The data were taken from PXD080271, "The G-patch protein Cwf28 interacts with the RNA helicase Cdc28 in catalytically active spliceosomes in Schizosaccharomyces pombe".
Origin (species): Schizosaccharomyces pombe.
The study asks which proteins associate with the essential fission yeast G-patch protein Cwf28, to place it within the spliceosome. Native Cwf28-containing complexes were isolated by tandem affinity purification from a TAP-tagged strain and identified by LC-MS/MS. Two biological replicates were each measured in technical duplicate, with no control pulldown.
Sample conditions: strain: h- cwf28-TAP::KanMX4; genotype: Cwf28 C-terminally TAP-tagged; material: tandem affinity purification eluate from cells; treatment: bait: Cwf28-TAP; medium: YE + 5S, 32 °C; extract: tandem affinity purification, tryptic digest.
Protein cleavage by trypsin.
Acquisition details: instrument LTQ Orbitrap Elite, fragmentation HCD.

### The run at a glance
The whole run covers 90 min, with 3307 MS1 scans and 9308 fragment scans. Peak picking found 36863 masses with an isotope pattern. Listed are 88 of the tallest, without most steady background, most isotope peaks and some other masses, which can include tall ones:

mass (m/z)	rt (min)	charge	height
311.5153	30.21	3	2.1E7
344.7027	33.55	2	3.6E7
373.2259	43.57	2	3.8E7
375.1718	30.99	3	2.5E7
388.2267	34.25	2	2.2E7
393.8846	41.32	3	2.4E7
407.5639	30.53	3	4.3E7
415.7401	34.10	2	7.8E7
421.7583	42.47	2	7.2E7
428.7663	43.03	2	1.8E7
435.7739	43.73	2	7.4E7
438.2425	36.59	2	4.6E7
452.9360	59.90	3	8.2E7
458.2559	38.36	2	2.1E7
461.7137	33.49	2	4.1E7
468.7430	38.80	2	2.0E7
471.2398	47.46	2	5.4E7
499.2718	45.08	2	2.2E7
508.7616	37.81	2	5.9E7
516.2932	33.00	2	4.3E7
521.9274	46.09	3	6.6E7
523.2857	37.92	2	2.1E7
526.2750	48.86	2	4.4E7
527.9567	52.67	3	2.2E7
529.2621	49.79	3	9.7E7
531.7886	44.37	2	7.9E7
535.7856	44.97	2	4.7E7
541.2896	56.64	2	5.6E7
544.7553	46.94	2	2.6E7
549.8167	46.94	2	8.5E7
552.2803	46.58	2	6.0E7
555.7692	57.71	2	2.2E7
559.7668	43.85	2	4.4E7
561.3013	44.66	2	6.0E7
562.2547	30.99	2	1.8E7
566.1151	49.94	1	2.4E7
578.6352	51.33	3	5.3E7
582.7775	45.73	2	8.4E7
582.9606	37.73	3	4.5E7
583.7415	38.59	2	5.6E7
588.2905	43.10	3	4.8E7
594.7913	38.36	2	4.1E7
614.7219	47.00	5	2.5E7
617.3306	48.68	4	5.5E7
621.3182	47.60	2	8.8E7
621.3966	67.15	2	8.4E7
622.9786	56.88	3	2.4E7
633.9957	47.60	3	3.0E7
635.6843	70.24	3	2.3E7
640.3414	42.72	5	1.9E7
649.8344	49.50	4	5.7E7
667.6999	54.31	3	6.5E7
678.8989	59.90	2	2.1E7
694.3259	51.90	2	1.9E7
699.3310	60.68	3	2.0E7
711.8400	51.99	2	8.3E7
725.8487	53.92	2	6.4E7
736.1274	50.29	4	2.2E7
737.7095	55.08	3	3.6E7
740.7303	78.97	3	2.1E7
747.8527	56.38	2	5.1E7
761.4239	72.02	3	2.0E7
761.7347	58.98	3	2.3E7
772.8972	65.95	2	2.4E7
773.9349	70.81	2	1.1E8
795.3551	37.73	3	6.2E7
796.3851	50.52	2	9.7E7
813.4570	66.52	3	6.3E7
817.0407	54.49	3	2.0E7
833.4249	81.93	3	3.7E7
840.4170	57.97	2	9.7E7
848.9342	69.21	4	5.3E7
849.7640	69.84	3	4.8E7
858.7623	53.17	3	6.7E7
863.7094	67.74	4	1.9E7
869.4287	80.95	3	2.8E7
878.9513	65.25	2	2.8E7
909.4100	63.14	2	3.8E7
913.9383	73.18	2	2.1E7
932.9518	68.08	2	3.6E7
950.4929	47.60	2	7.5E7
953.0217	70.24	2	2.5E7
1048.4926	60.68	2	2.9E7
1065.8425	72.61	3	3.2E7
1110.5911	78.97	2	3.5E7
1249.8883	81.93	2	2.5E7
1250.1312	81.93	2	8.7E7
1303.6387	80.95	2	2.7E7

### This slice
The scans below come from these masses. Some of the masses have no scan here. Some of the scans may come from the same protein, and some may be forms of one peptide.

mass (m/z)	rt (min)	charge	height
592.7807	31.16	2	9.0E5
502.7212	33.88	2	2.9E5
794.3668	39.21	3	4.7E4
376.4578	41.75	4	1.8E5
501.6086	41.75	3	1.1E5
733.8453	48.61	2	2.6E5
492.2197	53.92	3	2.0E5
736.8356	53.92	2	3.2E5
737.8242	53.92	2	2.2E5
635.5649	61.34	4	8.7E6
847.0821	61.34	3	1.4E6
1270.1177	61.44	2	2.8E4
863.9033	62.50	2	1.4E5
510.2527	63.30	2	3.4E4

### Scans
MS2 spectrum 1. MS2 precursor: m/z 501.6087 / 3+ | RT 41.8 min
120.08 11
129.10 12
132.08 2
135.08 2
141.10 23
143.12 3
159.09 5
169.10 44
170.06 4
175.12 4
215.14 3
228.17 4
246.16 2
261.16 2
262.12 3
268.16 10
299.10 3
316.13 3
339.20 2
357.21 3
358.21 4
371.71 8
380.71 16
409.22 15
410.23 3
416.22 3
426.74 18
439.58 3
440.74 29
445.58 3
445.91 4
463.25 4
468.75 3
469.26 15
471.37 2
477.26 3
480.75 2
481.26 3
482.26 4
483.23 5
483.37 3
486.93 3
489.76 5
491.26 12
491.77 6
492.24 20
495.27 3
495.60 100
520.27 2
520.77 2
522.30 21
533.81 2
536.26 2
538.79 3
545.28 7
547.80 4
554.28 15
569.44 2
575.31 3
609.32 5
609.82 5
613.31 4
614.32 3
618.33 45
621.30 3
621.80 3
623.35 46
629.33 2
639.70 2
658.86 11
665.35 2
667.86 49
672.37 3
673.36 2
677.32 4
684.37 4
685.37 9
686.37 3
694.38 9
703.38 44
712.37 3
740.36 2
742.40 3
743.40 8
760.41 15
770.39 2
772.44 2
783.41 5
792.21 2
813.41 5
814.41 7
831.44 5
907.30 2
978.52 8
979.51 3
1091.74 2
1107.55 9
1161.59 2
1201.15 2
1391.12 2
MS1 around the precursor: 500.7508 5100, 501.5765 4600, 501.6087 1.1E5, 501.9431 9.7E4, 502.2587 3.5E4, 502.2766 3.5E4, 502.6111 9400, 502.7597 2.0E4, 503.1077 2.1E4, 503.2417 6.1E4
Peak labels:
imm. F	120.08
a2	141.10
b2	169.10
y1	175.12
int. TL	215.14
int. VK	228.17
y2	246.16
b3	268.16
int. VKE-H2O	339.20
int. VKE	357.21
y6-H2O 2+	371.71
y6 2+	380.71
y3	409.22
y7 2+	416.22
b8 2+	440.74
y11 3+	445.58
y11 3+ isotope	445.91
y12 3+	469.26
y8-H2O 2+	480.75
b9-H2O 2+	482.26
y8 2+	489.76
b9 2+	491.26
prec-H2O 3+	495.60
y4	522.30
b10-H2O 2+	538.79
y9-H2O 2+	545.28
b10 2+	547.80
y9 2+	554.28
y10-H2O 2+	609.32
y10-NH3 2+	609.82
y10 2+	618.33
y5	623.35
b11 2+	629.33
y11-H2O 2+	658.86
y11 2+	667.86
b6	672.37
y12-H2O 2+	694.38
y12 2+	703.38
y6-H2O	742.40
b7	743.40
y6	760.41
y8	978.52
y9	1107.55
Rank 1: PAVKEFAHTLYAR
Certainty: 0.99
Alternative assignments: none
From: Pre-mRNA-splicing factor ATP-dependent RNA helicase-like protein cdc28 (cdc28, Q10752)

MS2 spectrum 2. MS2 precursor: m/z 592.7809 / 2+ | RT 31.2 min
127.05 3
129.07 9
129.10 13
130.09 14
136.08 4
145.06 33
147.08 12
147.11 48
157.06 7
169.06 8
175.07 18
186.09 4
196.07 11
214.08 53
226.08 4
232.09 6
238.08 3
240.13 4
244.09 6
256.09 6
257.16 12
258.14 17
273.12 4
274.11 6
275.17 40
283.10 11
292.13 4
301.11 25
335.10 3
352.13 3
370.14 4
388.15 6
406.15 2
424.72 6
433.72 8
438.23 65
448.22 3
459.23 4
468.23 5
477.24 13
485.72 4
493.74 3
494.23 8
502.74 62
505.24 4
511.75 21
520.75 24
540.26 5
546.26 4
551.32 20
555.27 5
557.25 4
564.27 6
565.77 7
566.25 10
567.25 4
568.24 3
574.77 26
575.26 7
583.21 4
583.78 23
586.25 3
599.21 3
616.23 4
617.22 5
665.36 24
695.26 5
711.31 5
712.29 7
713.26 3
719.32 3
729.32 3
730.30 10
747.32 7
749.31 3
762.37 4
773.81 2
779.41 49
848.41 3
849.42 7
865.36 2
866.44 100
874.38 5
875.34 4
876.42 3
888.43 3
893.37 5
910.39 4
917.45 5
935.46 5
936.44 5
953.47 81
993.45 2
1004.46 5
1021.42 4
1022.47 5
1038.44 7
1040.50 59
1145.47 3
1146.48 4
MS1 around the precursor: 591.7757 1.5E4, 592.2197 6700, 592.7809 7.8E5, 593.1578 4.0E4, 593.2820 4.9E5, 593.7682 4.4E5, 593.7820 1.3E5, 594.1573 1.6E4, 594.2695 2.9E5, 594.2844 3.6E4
Peak labels:
b2-H2O	127.05
y1-H2O	129.10
y1-NH3	130.09
imm. Y	136.08
b2	145.06
int. SS-CO	147.08
y1	147.11
int. SS-H2O	157.06
int. SS	175.07
b3-H2O	214.08
b3	232.09
y2-H2O	257.16
y2-NH3	258.14
y2	275.17
int. YQ	292.13
b4-H2O	301.11
b5-H2O	388.15
b5	406.15
y7-H2O 2+	424.72
y7 2+	433.72
y3	438.23
y8-H2O 2+	468.23
y8 2+	477.24
int. NNLY	505.24
y9-H2O 2+	511.75
y9 2+	520.75
y4	551.32
y10-H2O 2+	555.27
y10 2+	564.27
prec-H2O 2+	583.78
b7-H2O	616.23
b7-NH3	617.22
y5	665.36
b8-H2O	729.32
b8-NH3	730.30
b8	747.32
y6-NH3	762.37
y6	779.41
y7-NH3	849.42
y7	866.44
b9-NH3	893.37
b9	910.39
y8-H2O	935.46
y8-NH3	936.44
y8	953.47
b10-NH3	1021.42
b10	1038.44
y9	1040.50
Rank 1: GSSSSNNLYQK
Certainty: 0.99
Alternative assignments: none
From: Pre-mRNA-splicing factor ATP-dependent RNA helicase-like protein cdc28 (cdc28, Q10752)

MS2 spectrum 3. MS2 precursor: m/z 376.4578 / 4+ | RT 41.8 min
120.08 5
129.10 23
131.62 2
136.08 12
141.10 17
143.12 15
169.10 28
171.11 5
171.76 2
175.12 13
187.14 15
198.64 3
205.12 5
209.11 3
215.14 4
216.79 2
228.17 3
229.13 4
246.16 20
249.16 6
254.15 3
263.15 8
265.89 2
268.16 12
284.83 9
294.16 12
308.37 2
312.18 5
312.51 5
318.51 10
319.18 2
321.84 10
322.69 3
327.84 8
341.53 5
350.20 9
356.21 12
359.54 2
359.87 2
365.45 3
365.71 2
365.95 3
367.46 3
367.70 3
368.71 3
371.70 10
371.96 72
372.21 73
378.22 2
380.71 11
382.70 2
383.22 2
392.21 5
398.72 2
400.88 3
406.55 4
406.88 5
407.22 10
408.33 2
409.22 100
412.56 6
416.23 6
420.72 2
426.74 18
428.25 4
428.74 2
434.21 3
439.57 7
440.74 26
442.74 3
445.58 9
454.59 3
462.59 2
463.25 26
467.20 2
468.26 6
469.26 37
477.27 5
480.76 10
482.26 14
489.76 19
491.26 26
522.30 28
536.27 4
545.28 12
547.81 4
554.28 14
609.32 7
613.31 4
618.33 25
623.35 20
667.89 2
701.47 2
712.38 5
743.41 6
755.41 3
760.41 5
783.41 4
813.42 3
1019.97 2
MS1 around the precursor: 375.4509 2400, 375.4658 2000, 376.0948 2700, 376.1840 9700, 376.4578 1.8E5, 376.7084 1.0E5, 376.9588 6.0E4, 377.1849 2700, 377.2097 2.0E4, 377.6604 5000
The same neutral mass as scan 1, in a different charge state and at about the same time. The peaks in common include that scan's y6, y6 2+, y7 2+, y8 2+, y9 2+, y10 2+, y11 3+ and y12 3+.
Peak labels:
imm. F	120.08
imm. Y	136.08
a2	141.10
int. AV-CO	143.12
b2	169.10
int. AV	171.11
y1	175.12
int. TL-CO	187.14
b4 2+	198.64
y3 2+	205.12
int. AH	209.11
int. TL	215.14
y2-NH3	229.13
y2	246.16
b5-H2O 2+	254.15
b5 2+	263.15
b3	268.16
b8 3+	294.16
y5 2+	312.18
b9 3+	327.84
y6-H2O 2+	371.70
prec-H2O 4+	371.96
b7 2+	372.21
y6 2+	380.71
y7-H2O 2+	407.22
y3	409.22
y10 3+	412.56
y7 2+	416.23
int. AVKE	428.25
b8 2+	440.74
y11 3+	445.58
y12 3+	469.26
y8-H2O 2+	480.76
b9-H2O 2+	482.26
y8 2+	489.76
b9 2+	491.26
y4	522.30
y9-H2O 2+	545.28
b10 2+	547.81
y9 2+	554.28
y10-H2O 2+	609.32
y10 2+	618.33
y5	623.35
b7	743.41
y6	760.41
Rank 1: PAVKEFAHTLYAR
Certainty: 0.99
Alternative assignments: none
From: Pre-mRNA-splicing factor ATP-dependent RNA helicase-like protein cdc28 (cdc28, Q10752)

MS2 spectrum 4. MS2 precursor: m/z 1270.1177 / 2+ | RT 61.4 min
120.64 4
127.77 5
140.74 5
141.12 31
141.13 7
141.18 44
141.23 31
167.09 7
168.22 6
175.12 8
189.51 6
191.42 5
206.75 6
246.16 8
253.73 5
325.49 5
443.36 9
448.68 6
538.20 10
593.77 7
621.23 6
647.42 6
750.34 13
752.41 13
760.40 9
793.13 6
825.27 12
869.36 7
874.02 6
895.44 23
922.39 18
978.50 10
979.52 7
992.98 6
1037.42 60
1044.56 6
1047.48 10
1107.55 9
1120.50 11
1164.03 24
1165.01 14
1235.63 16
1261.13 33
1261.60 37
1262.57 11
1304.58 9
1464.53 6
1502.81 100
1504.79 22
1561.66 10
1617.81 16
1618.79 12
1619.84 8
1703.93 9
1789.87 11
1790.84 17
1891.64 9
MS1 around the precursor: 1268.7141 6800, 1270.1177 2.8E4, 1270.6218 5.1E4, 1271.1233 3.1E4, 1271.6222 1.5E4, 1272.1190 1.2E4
Relative to scan 1, this peptide measures about 1036.42 Da heavier. The peaks in common include that scan's y1, y2, y6, y8 and y9. Moved by the same mass: scan 1's b3 to 1304.58 (b13 here).
Peak labels:
y1	175.12
y2	246.16
b7	750.34
y6	760.40
y16 2+	895.44
b9	922.39
y8	978.50
b10	1037.42
y9	1107.55
y20 2+	1120.50
y21 2+	1164.03
y10	1235.63
prec-H2O 2+	1261.13
prec-NH3 2+	1261.60
b13	1304.58
y13	1502.81
y14	1617.81
y16	1789.87
Rank 1: LVSFGMDGDDPAVKEFAHTLYAR
Certainty: 0.90
Alternative assignments: none
From: Pre-mRNA-splicing factor ATP-dependent RNA helicase-like protein cdc28 (cdc28, Q10752)

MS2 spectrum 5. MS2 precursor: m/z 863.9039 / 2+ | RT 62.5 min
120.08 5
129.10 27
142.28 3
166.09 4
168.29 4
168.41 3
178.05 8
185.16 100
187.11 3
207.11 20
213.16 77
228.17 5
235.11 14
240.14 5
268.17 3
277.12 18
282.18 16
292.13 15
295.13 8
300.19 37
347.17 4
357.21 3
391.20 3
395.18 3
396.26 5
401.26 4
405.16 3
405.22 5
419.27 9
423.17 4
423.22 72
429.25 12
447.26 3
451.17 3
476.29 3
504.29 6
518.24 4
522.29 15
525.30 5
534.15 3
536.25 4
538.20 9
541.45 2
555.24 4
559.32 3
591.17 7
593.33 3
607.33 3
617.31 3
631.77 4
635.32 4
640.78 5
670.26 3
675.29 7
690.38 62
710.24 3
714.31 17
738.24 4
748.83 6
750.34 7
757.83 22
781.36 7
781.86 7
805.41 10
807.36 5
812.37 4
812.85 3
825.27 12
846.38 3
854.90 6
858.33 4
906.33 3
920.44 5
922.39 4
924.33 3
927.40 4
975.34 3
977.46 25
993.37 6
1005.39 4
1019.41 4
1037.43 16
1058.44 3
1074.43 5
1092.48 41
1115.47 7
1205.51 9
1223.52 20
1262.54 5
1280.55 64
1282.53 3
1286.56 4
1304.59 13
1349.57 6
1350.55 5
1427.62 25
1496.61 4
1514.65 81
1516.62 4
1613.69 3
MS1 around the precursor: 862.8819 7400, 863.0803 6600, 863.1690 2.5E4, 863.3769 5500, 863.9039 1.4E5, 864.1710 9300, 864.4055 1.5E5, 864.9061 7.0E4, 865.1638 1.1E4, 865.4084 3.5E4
Compared with scan 4, this peptide measures about 812.43 Da lighter. The peaks in common include scan 4's b7, b9, b10 and b13. Moved by the same mass, divided by the ion's charge: scan 4's y9 to 295.13 (y2 here), y13 to 690.38 (y6 here), y16 to 977.46 (y9 here), y21 2+ to 757.83 (y14 2+ here).
Peak labels:
imm. F	120.08
y1	166.09
a2	185.16
int. VS	187.11
int. SF-CO	207.11
b2	213.16
int. VK	228.17
int. SF	235.11
int. PAV	268.17
y2-H2O	277.12
b3-H2O	282.18
int. SFG	292.13
y2	295.13
b3	300.19
int. VKE	357.21
int. VSFG	391.20
int. PAVK	396.26
y3-H2O	405.22
a4	419.27
y3	423.22
b4-H2O	429.25
b4	447.26
int. FGMD	451.17
a5	476.29
b5	504.29
y4	522.29
int. PAVKE	525.30
y5	593.33
a6	607.33
b6-H2O	617.31
y12-H2O 2+	631.77
b6	635.32
y12 2+	640.78
y6	690.38
y13 2+	714.31
y14-H2O 2+	748.83
b7	750.34
y14 2+	757.83
b15 2+	781.36
b15 2+ isotope	781.86
y7	805.41
b8	807.36
prec-H2O 2+	854.90
y8	920.44
b9	922.39
y9	977.46
b10-H2O	1019.41
b10	1037.43
y10	1092.48
b12	1205.51
y11	1223.52
y12-H2O	1262.54
y12	1280.55
b13-H2O	1286.56
b13	1304.59
y13	1427.62
y14-H2O	1496.61
y14	1514.65
y15	1613.69
Rank 1: LVSFGMDGDDPAVKEF
Certainty: 0.99
Alternative assignments: none
From: Pre-mRNA-splicing factor ATP-dependent RNA helicase-like protein cdc28 (cdc28, Q10752)

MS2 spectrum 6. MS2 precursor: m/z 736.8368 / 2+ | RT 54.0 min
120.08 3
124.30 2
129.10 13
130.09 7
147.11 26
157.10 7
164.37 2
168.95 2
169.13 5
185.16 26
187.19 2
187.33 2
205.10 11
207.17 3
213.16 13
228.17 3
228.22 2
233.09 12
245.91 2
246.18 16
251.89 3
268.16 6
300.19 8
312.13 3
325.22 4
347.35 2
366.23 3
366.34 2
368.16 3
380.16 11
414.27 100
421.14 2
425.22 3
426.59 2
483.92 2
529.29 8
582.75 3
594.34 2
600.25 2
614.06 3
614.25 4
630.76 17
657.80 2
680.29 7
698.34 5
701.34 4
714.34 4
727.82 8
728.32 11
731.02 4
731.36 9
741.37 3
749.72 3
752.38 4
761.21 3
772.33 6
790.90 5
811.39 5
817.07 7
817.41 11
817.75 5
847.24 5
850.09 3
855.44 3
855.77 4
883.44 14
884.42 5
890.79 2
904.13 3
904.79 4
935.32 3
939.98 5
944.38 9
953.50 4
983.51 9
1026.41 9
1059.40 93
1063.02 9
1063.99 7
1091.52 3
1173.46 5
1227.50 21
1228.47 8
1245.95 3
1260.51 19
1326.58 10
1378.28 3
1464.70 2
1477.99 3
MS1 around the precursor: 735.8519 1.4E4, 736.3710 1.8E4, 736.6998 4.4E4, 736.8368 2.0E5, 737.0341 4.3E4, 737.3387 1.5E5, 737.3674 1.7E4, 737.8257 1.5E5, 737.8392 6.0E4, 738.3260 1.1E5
Compared with scan 5, the neutral mass is about 254.13 Da lighter. The peaks in common include that scan's b2 and b3. Moved by the same mass, divided by the ion's charge: scan 5's y12 to 1026.41 (y10 here), y14 to 1260.51 (y12 here), y14 2+ to 630.76 (y12 2+ here).
Peak labels:
imm. F	120.08
y1-H2O	129.10
y1-NH3	130.09
y1	147.11
a2	185.16
b2	213.16
y2-H2O	228.17
y2	246.18
int. PAV	268.16
b3	300.19
y4	414.27
y5	529.29
y12 2+	630.76
y13 2+	680.29
y7	701.34
prec-H2O 2+	727.82
prec-NH3 2+	728.32
b7	772.33
b9	944.38
y10	1026.41
b10	1059.40
b12	1227.50
y12	1260.51
b13	1326.58
Rank 1: LVSFGMDGDDPAVK with a sodium ion in place of a proton (+21.982 Da) (unlocalised)
Certainty: 0.90
Alternative assignments: none
From: Pre-mRNA-splicing factor ATP-dependent RNA helicase-like protein cdc28 (cdc28, Q10752)

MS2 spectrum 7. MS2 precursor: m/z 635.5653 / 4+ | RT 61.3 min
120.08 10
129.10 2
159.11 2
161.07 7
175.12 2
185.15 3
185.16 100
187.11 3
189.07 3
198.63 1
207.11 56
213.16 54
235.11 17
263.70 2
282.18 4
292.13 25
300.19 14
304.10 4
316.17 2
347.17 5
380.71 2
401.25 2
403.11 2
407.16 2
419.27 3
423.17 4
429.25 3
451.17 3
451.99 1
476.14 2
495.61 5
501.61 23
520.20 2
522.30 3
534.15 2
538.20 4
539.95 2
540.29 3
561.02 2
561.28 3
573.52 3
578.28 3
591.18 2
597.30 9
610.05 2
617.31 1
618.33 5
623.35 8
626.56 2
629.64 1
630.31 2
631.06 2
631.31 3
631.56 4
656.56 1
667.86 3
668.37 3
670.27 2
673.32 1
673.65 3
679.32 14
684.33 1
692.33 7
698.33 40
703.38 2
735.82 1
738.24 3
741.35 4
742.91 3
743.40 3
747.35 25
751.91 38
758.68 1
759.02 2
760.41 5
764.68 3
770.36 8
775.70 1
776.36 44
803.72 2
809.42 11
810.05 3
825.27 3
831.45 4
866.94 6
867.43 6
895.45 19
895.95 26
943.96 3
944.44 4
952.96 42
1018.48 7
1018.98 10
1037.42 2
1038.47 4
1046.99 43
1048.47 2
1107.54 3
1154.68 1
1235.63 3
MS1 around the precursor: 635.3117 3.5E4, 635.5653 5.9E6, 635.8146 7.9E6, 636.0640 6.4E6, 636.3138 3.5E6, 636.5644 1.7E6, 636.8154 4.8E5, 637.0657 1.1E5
The same neutral mass as scan 4, at another charge and at about the same time. Shared peaks include that scan's b10, y1, y6 and y16 2+.
Peak labels:
imm. F	120.08
int. VS-CO	159.11
int. GM-CO	161.07
y1	175.12
a2	185.16
int. VS	187.11
int. GM	189.07
int. SF-CO	207.11
b2	213.16
int. SF	235.11
b3-H2O	282.18
int. SFG	292.13
b3	300.19
int. GMD	304.10
y6 2+	380.71
int. DGDD	403.11
int. SFGM	423.17
b4-H2O	429.25
int. FGMD	451.17
y13 3+	501.61
y4	522.30
y14 3+	539.95
y14 3+ isotope	540.29
y16 3+	597.30
b6-H2O	617.31
y10 2+	618.33
y5	623.35
prec-H2O 4+	631.06
prec-H2O 4+ isotope	631.31
prec-H2O 4+ 2nd isotope	631.56
y11 2+	667.86
y18 3+	679.32
y19 3+	698.33
y12 2+	703.38
y13-H2O 2+	742.91
y13-NH3 2+	743.40
y20 3+	747.35
y13 2+	751.91
y6	760.41
y21 3+	776.36
y14 2+	809.42
y7	831.45
y15 2+	866.94
y16 2+	895.45
y16 2+ isotope	895.95
y17-H2O 2+	943.96
y17-NH3 2+	944.44
y17 2+	952.96
y18 2+	1018.48
y18 2+ isotope	1018.98
b10	1037.42
y19-NH3 2+	1038.47
y19 2+	1046.99
Rank 1: LVSFGMDGDDPAVKEFAHTLYAR
Certainty: 0.99
Alternative assignments: none
From: Pre-mRNA-splicing factor ATP-dependent RNA helicase-like protein cdc28 (cdc28, Q10752)

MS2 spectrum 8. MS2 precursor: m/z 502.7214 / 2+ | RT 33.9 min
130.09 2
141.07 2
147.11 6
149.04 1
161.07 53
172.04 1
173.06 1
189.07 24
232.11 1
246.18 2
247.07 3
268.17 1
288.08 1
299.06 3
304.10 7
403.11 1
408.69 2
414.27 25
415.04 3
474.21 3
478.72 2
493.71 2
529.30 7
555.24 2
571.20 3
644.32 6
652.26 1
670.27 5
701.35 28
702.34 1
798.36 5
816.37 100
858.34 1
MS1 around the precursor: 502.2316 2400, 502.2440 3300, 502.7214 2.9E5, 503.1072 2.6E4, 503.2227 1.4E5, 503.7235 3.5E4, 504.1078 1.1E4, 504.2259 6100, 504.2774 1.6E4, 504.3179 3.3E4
Against scan 6, this peptide measures about 468.23 Da lighter. Shared peaks include scan 6's y1, y2, y4, y5 and y7. Shifted by that mass: scan 6's b7 to 304.10 (b3 here), b13 to 858.34 (b9 here).
Peak labels:
y1-NH3	130.09
y1	147.11
a2	161.07
int. DG	173.06
b2	189.07
y2	246.18
int. MD	247.07
int. PAV	268.17
int. DGD	288.08
b3	304.10
int. DGDD	403.11
y8 2+	408.69
y4	414.27
y9 2+	474.21
prec-H2O 2+	493.71
y5	529.30
y6	644.32
y7	701.35
y8-H2O	798.36
y8	816.37
b9	858.34
Rank 1: GMDGDDPAVK
Certainty: 0.99
Alternative assignments: none
From: Pre-mRNA-splicing factor ATP-dependent RNA helicase-like protein cdc28 (cdc28, Q10752)

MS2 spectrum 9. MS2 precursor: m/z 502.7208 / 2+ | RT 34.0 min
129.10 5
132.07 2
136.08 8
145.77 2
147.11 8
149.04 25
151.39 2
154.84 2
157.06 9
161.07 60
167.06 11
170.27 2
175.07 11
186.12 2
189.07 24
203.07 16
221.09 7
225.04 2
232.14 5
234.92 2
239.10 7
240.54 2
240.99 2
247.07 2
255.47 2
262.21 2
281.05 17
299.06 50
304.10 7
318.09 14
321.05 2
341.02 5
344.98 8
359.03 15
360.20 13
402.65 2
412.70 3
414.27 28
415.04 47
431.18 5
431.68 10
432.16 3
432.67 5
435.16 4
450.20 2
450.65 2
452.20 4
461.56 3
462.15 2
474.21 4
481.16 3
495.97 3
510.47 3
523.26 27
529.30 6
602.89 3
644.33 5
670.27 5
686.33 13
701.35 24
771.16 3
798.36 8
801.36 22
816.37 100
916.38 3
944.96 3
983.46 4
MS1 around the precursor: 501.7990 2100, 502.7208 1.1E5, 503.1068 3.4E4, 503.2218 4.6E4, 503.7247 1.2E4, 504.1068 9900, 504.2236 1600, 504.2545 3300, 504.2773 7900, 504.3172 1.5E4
Same precursor as scan 8 and at about the same time. The peaks in common include that scan's b3, y1, y4, y5, y6, y7, y8 and y9 2+.
Peak labels:
y1-H2O	129.10
y1	147.11
a2	161.07
b2	189.07
b3	304.10
y4	414.27
y9 2+	474.21
y5	529.30
y6	644.33
y7	701.35
y8-H2O	798.36
y8	816.37
Rank 1: GMDGDDPAVK
Certainty: 0.99
Alternative assignments: none
From: Pre-mRNA-splicing factor ATP-dependent RNA helicase-like protein cdc28 (cdc28, Q10752)

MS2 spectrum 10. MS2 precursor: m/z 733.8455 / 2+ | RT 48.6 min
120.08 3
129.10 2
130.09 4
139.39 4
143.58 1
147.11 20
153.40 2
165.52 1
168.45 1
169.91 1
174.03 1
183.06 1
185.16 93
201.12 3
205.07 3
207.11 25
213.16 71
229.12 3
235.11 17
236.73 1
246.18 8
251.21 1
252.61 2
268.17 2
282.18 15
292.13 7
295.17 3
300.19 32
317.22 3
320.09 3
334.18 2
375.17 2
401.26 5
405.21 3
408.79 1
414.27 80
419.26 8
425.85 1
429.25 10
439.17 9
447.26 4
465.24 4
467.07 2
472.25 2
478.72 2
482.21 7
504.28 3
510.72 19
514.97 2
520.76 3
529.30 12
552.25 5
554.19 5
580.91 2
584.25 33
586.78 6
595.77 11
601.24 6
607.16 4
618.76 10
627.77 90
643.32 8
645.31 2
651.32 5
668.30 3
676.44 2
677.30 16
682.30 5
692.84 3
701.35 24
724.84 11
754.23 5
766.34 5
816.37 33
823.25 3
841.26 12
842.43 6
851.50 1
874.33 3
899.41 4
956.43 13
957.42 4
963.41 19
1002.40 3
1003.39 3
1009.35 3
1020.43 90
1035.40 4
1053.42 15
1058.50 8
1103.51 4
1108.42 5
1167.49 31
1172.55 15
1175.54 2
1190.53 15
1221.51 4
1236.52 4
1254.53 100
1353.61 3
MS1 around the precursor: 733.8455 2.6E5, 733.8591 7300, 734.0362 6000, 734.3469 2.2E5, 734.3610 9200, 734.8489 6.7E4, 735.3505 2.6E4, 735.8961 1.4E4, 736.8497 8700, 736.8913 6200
Against scan 6, this peptide measures about 5.98 Da lighter. The peaks in common include scan 6's b2, b3, y1, y2, y4, y5 and y7. Moved by the same mass: scan 6's b7 to 766.34, b10 to 1053.42, b12 to 1221.51, y10 to 1020.43, y12 to 1254.53.
Peak labels:
imm. F	120.08
y1-H2O	129.10
y1-NH3	130.09
y1	147.11
a2	185.16
int. GM[+15.9949]	205.07
int. SF-CO	207.11
b2	213.16
int. SF	235.11
y2	246.18
int. PAV	268.17
b3-H2O	282.18
int. SFG	292.13
b3	300.19
y3	317.22
int. VSF	334.18
y4	414.27
a4	419.26
b4-H2O	429.25
int. SFGM[+15.9949]	439.17
b4	447.26
y10-CH4SO 2+	478.72
y9 2+	482.21
b5	504.28
y10 2+	510.72
y5	529.30
y11-CH4SO 2+	552.25
y11 2+	584.25
y12-CH4SO 2+	595.77
y12-H2O 2+	618.76
y12 2+	627.77
b6	651.32
y13-H2O 2+	668.30
y13 2+	677.30
y7	701.35
prec-H2O 2+	724.84
b7	766.34
y8	816.37
y9-CH4SO	899.41
y10-CH4SO	956.43
y9	963.41
y10-NH3	1003.39
y10	1020.43
b10-H2O	1035.40
b10	1053.42
y11-CH4SO	1103.51
y11	1167.49
y12-CH4SO	1190.53
b12	1221.51
y12-H2O	1236.52
y12	1254.53
y13	1353.61
Rank 1: LVSFGM[+15.9949]DGDDPAVK
Certainty: 0.99
Alternative assignments: none
From: Pre-mRNA-splicing factor ATP-dependent RNA helicase-like protein cdc28 (cdc28, Q10752)

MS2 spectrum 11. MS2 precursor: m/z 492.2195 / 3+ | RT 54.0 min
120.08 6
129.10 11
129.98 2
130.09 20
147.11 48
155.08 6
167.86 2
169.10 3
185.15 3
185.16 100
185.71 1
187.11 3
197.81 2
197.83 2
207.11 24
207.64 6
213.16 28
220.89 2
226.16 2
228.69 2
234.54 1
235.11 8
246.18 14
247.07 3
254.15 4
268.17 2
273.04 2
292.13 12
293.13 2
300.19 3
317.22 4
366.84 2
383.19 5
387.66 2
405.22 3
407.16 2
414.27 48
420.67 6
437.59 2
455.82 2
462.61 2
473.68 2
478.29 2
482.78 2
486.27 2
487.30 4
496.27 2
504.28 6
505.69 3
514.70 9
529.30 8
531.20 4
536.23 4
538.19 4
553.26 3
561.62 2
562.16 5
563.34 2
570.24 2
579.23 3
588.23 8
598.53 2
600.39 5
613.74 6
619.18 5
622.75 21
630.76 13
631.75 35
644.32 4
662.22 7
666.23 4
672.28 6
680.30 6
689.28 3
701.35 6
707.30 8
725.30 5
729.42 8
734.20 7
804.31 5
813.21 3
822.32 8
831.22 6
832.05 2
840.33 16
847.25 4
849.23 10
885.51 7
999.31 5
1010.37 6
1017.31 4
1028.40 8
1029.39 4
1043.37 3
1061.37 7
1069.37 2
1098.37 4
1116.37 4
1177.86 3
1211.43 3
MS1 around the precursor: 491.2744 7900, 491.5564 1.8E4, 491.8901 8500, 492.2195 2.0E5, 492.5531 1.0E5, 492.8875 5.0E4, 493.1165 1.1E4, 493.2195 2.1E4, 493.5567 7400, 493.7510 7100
Compared with scan 6, this peptide measures about 1.98 Da heavier. Recurring here: scan 6's b2, b3, y1, y2, y4, y5 and y7. Moved by the same mass, divided by the ion's charge: that scan's b10 to 1061.37, y10 to 1028.40, y12 2+ to 631.75.
Peak labels:
imm. F	120.08
y1-H2O	129.10
y1-NH3	130.09
y1	147.11
int. PA	169.10
a2	185.16
int. VS	187.11
int. SF-CO	207.11
y4 2+	207.64
b2	213.16
int. SF	235.11
y2	246.18
int. PAV	268.17
int. SFG	292.13
b3	300.19
y3	317.22
int. DPAV	383.19
y4	414.27
y8 2+	420.67
b5-H2O	486.27
b5	504.28
y10-H2O 2+	505.69
y10 2+	514.70
y5	529.30
y11-H2O 2+	579.23
y11 2+	588.23
y12-H2O 2+	622.75
y12 2+	631.75
y6	644.32
y13-H2O 2+	672.28
y7	701.35
y8-H2O	822.32
y8	840.33
y10-H2O	1010.37
y10	1028.40
b10-H2O	1043.37
b10	1061.37
Rank 1: LVSFGMDGDDPAVK + an aluminium ion in place of three protons (+23.958 Da) (site open)
Certainty: 0.90
Alternative assignments: none
From: Pre-mRNA-splicing factor ATP-dependent RNA helicase-like protein cdc28 (cdc28, Q10752)

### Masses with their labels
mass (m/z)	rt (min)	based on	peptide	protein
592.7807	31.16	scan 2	GSSSSNNLYQK	cdc28
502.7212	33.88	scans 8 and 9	GMDGDDPAVK	cdc28
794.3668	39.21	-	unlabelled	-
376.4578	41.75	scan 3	PAVKEFAHTLYAR	cdc28
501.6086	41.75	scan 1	PAVKEFAHTLYAR	cdc28
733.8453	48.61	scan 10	LVSFGM[+15.9949]DGDDPAVK	cdc28
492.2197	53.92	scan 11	LVSFGMDGDDPAVK, carrying an aluminium ion in place of three protons (+23.958 Da) at an undetermined site	cdc28
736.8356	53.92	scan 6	LVSFGMDGDDPAVK + a sodium ion in place of a proton (+21.982 Da) (site open)	cdc28
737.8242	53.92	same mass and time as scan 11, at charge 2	LVSFGMDGDDPAVK and an aluminium ion in place of three protons (+23.958 Da), position not fixed by the fragments	cdc28
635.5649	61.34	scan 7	LVSFGMDGDDPAVKEFAHTLYAR	cdc28
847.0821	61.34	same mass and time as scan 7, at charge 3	LVSFGMDGDDPAVKEFAHTLYAR	cdc28
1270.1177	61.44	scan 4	LVSFGMDGDDPAVKEFAHTLYAR	cdc28
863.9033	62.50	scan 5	LVSFGMDGDDPAVKEF	cdc28
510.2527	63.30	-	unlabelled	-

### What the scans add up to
- Scans 1, 2, 3, 4, 5, 6, 7, 8, 9, 10 and 11: 6 peptides of Pre-mRNA-splicing factor ATP-dependent RNA helicase-like protein cdc28 (cdc28, Q10752). These scans cover residues 32-65 of its 1055 residues.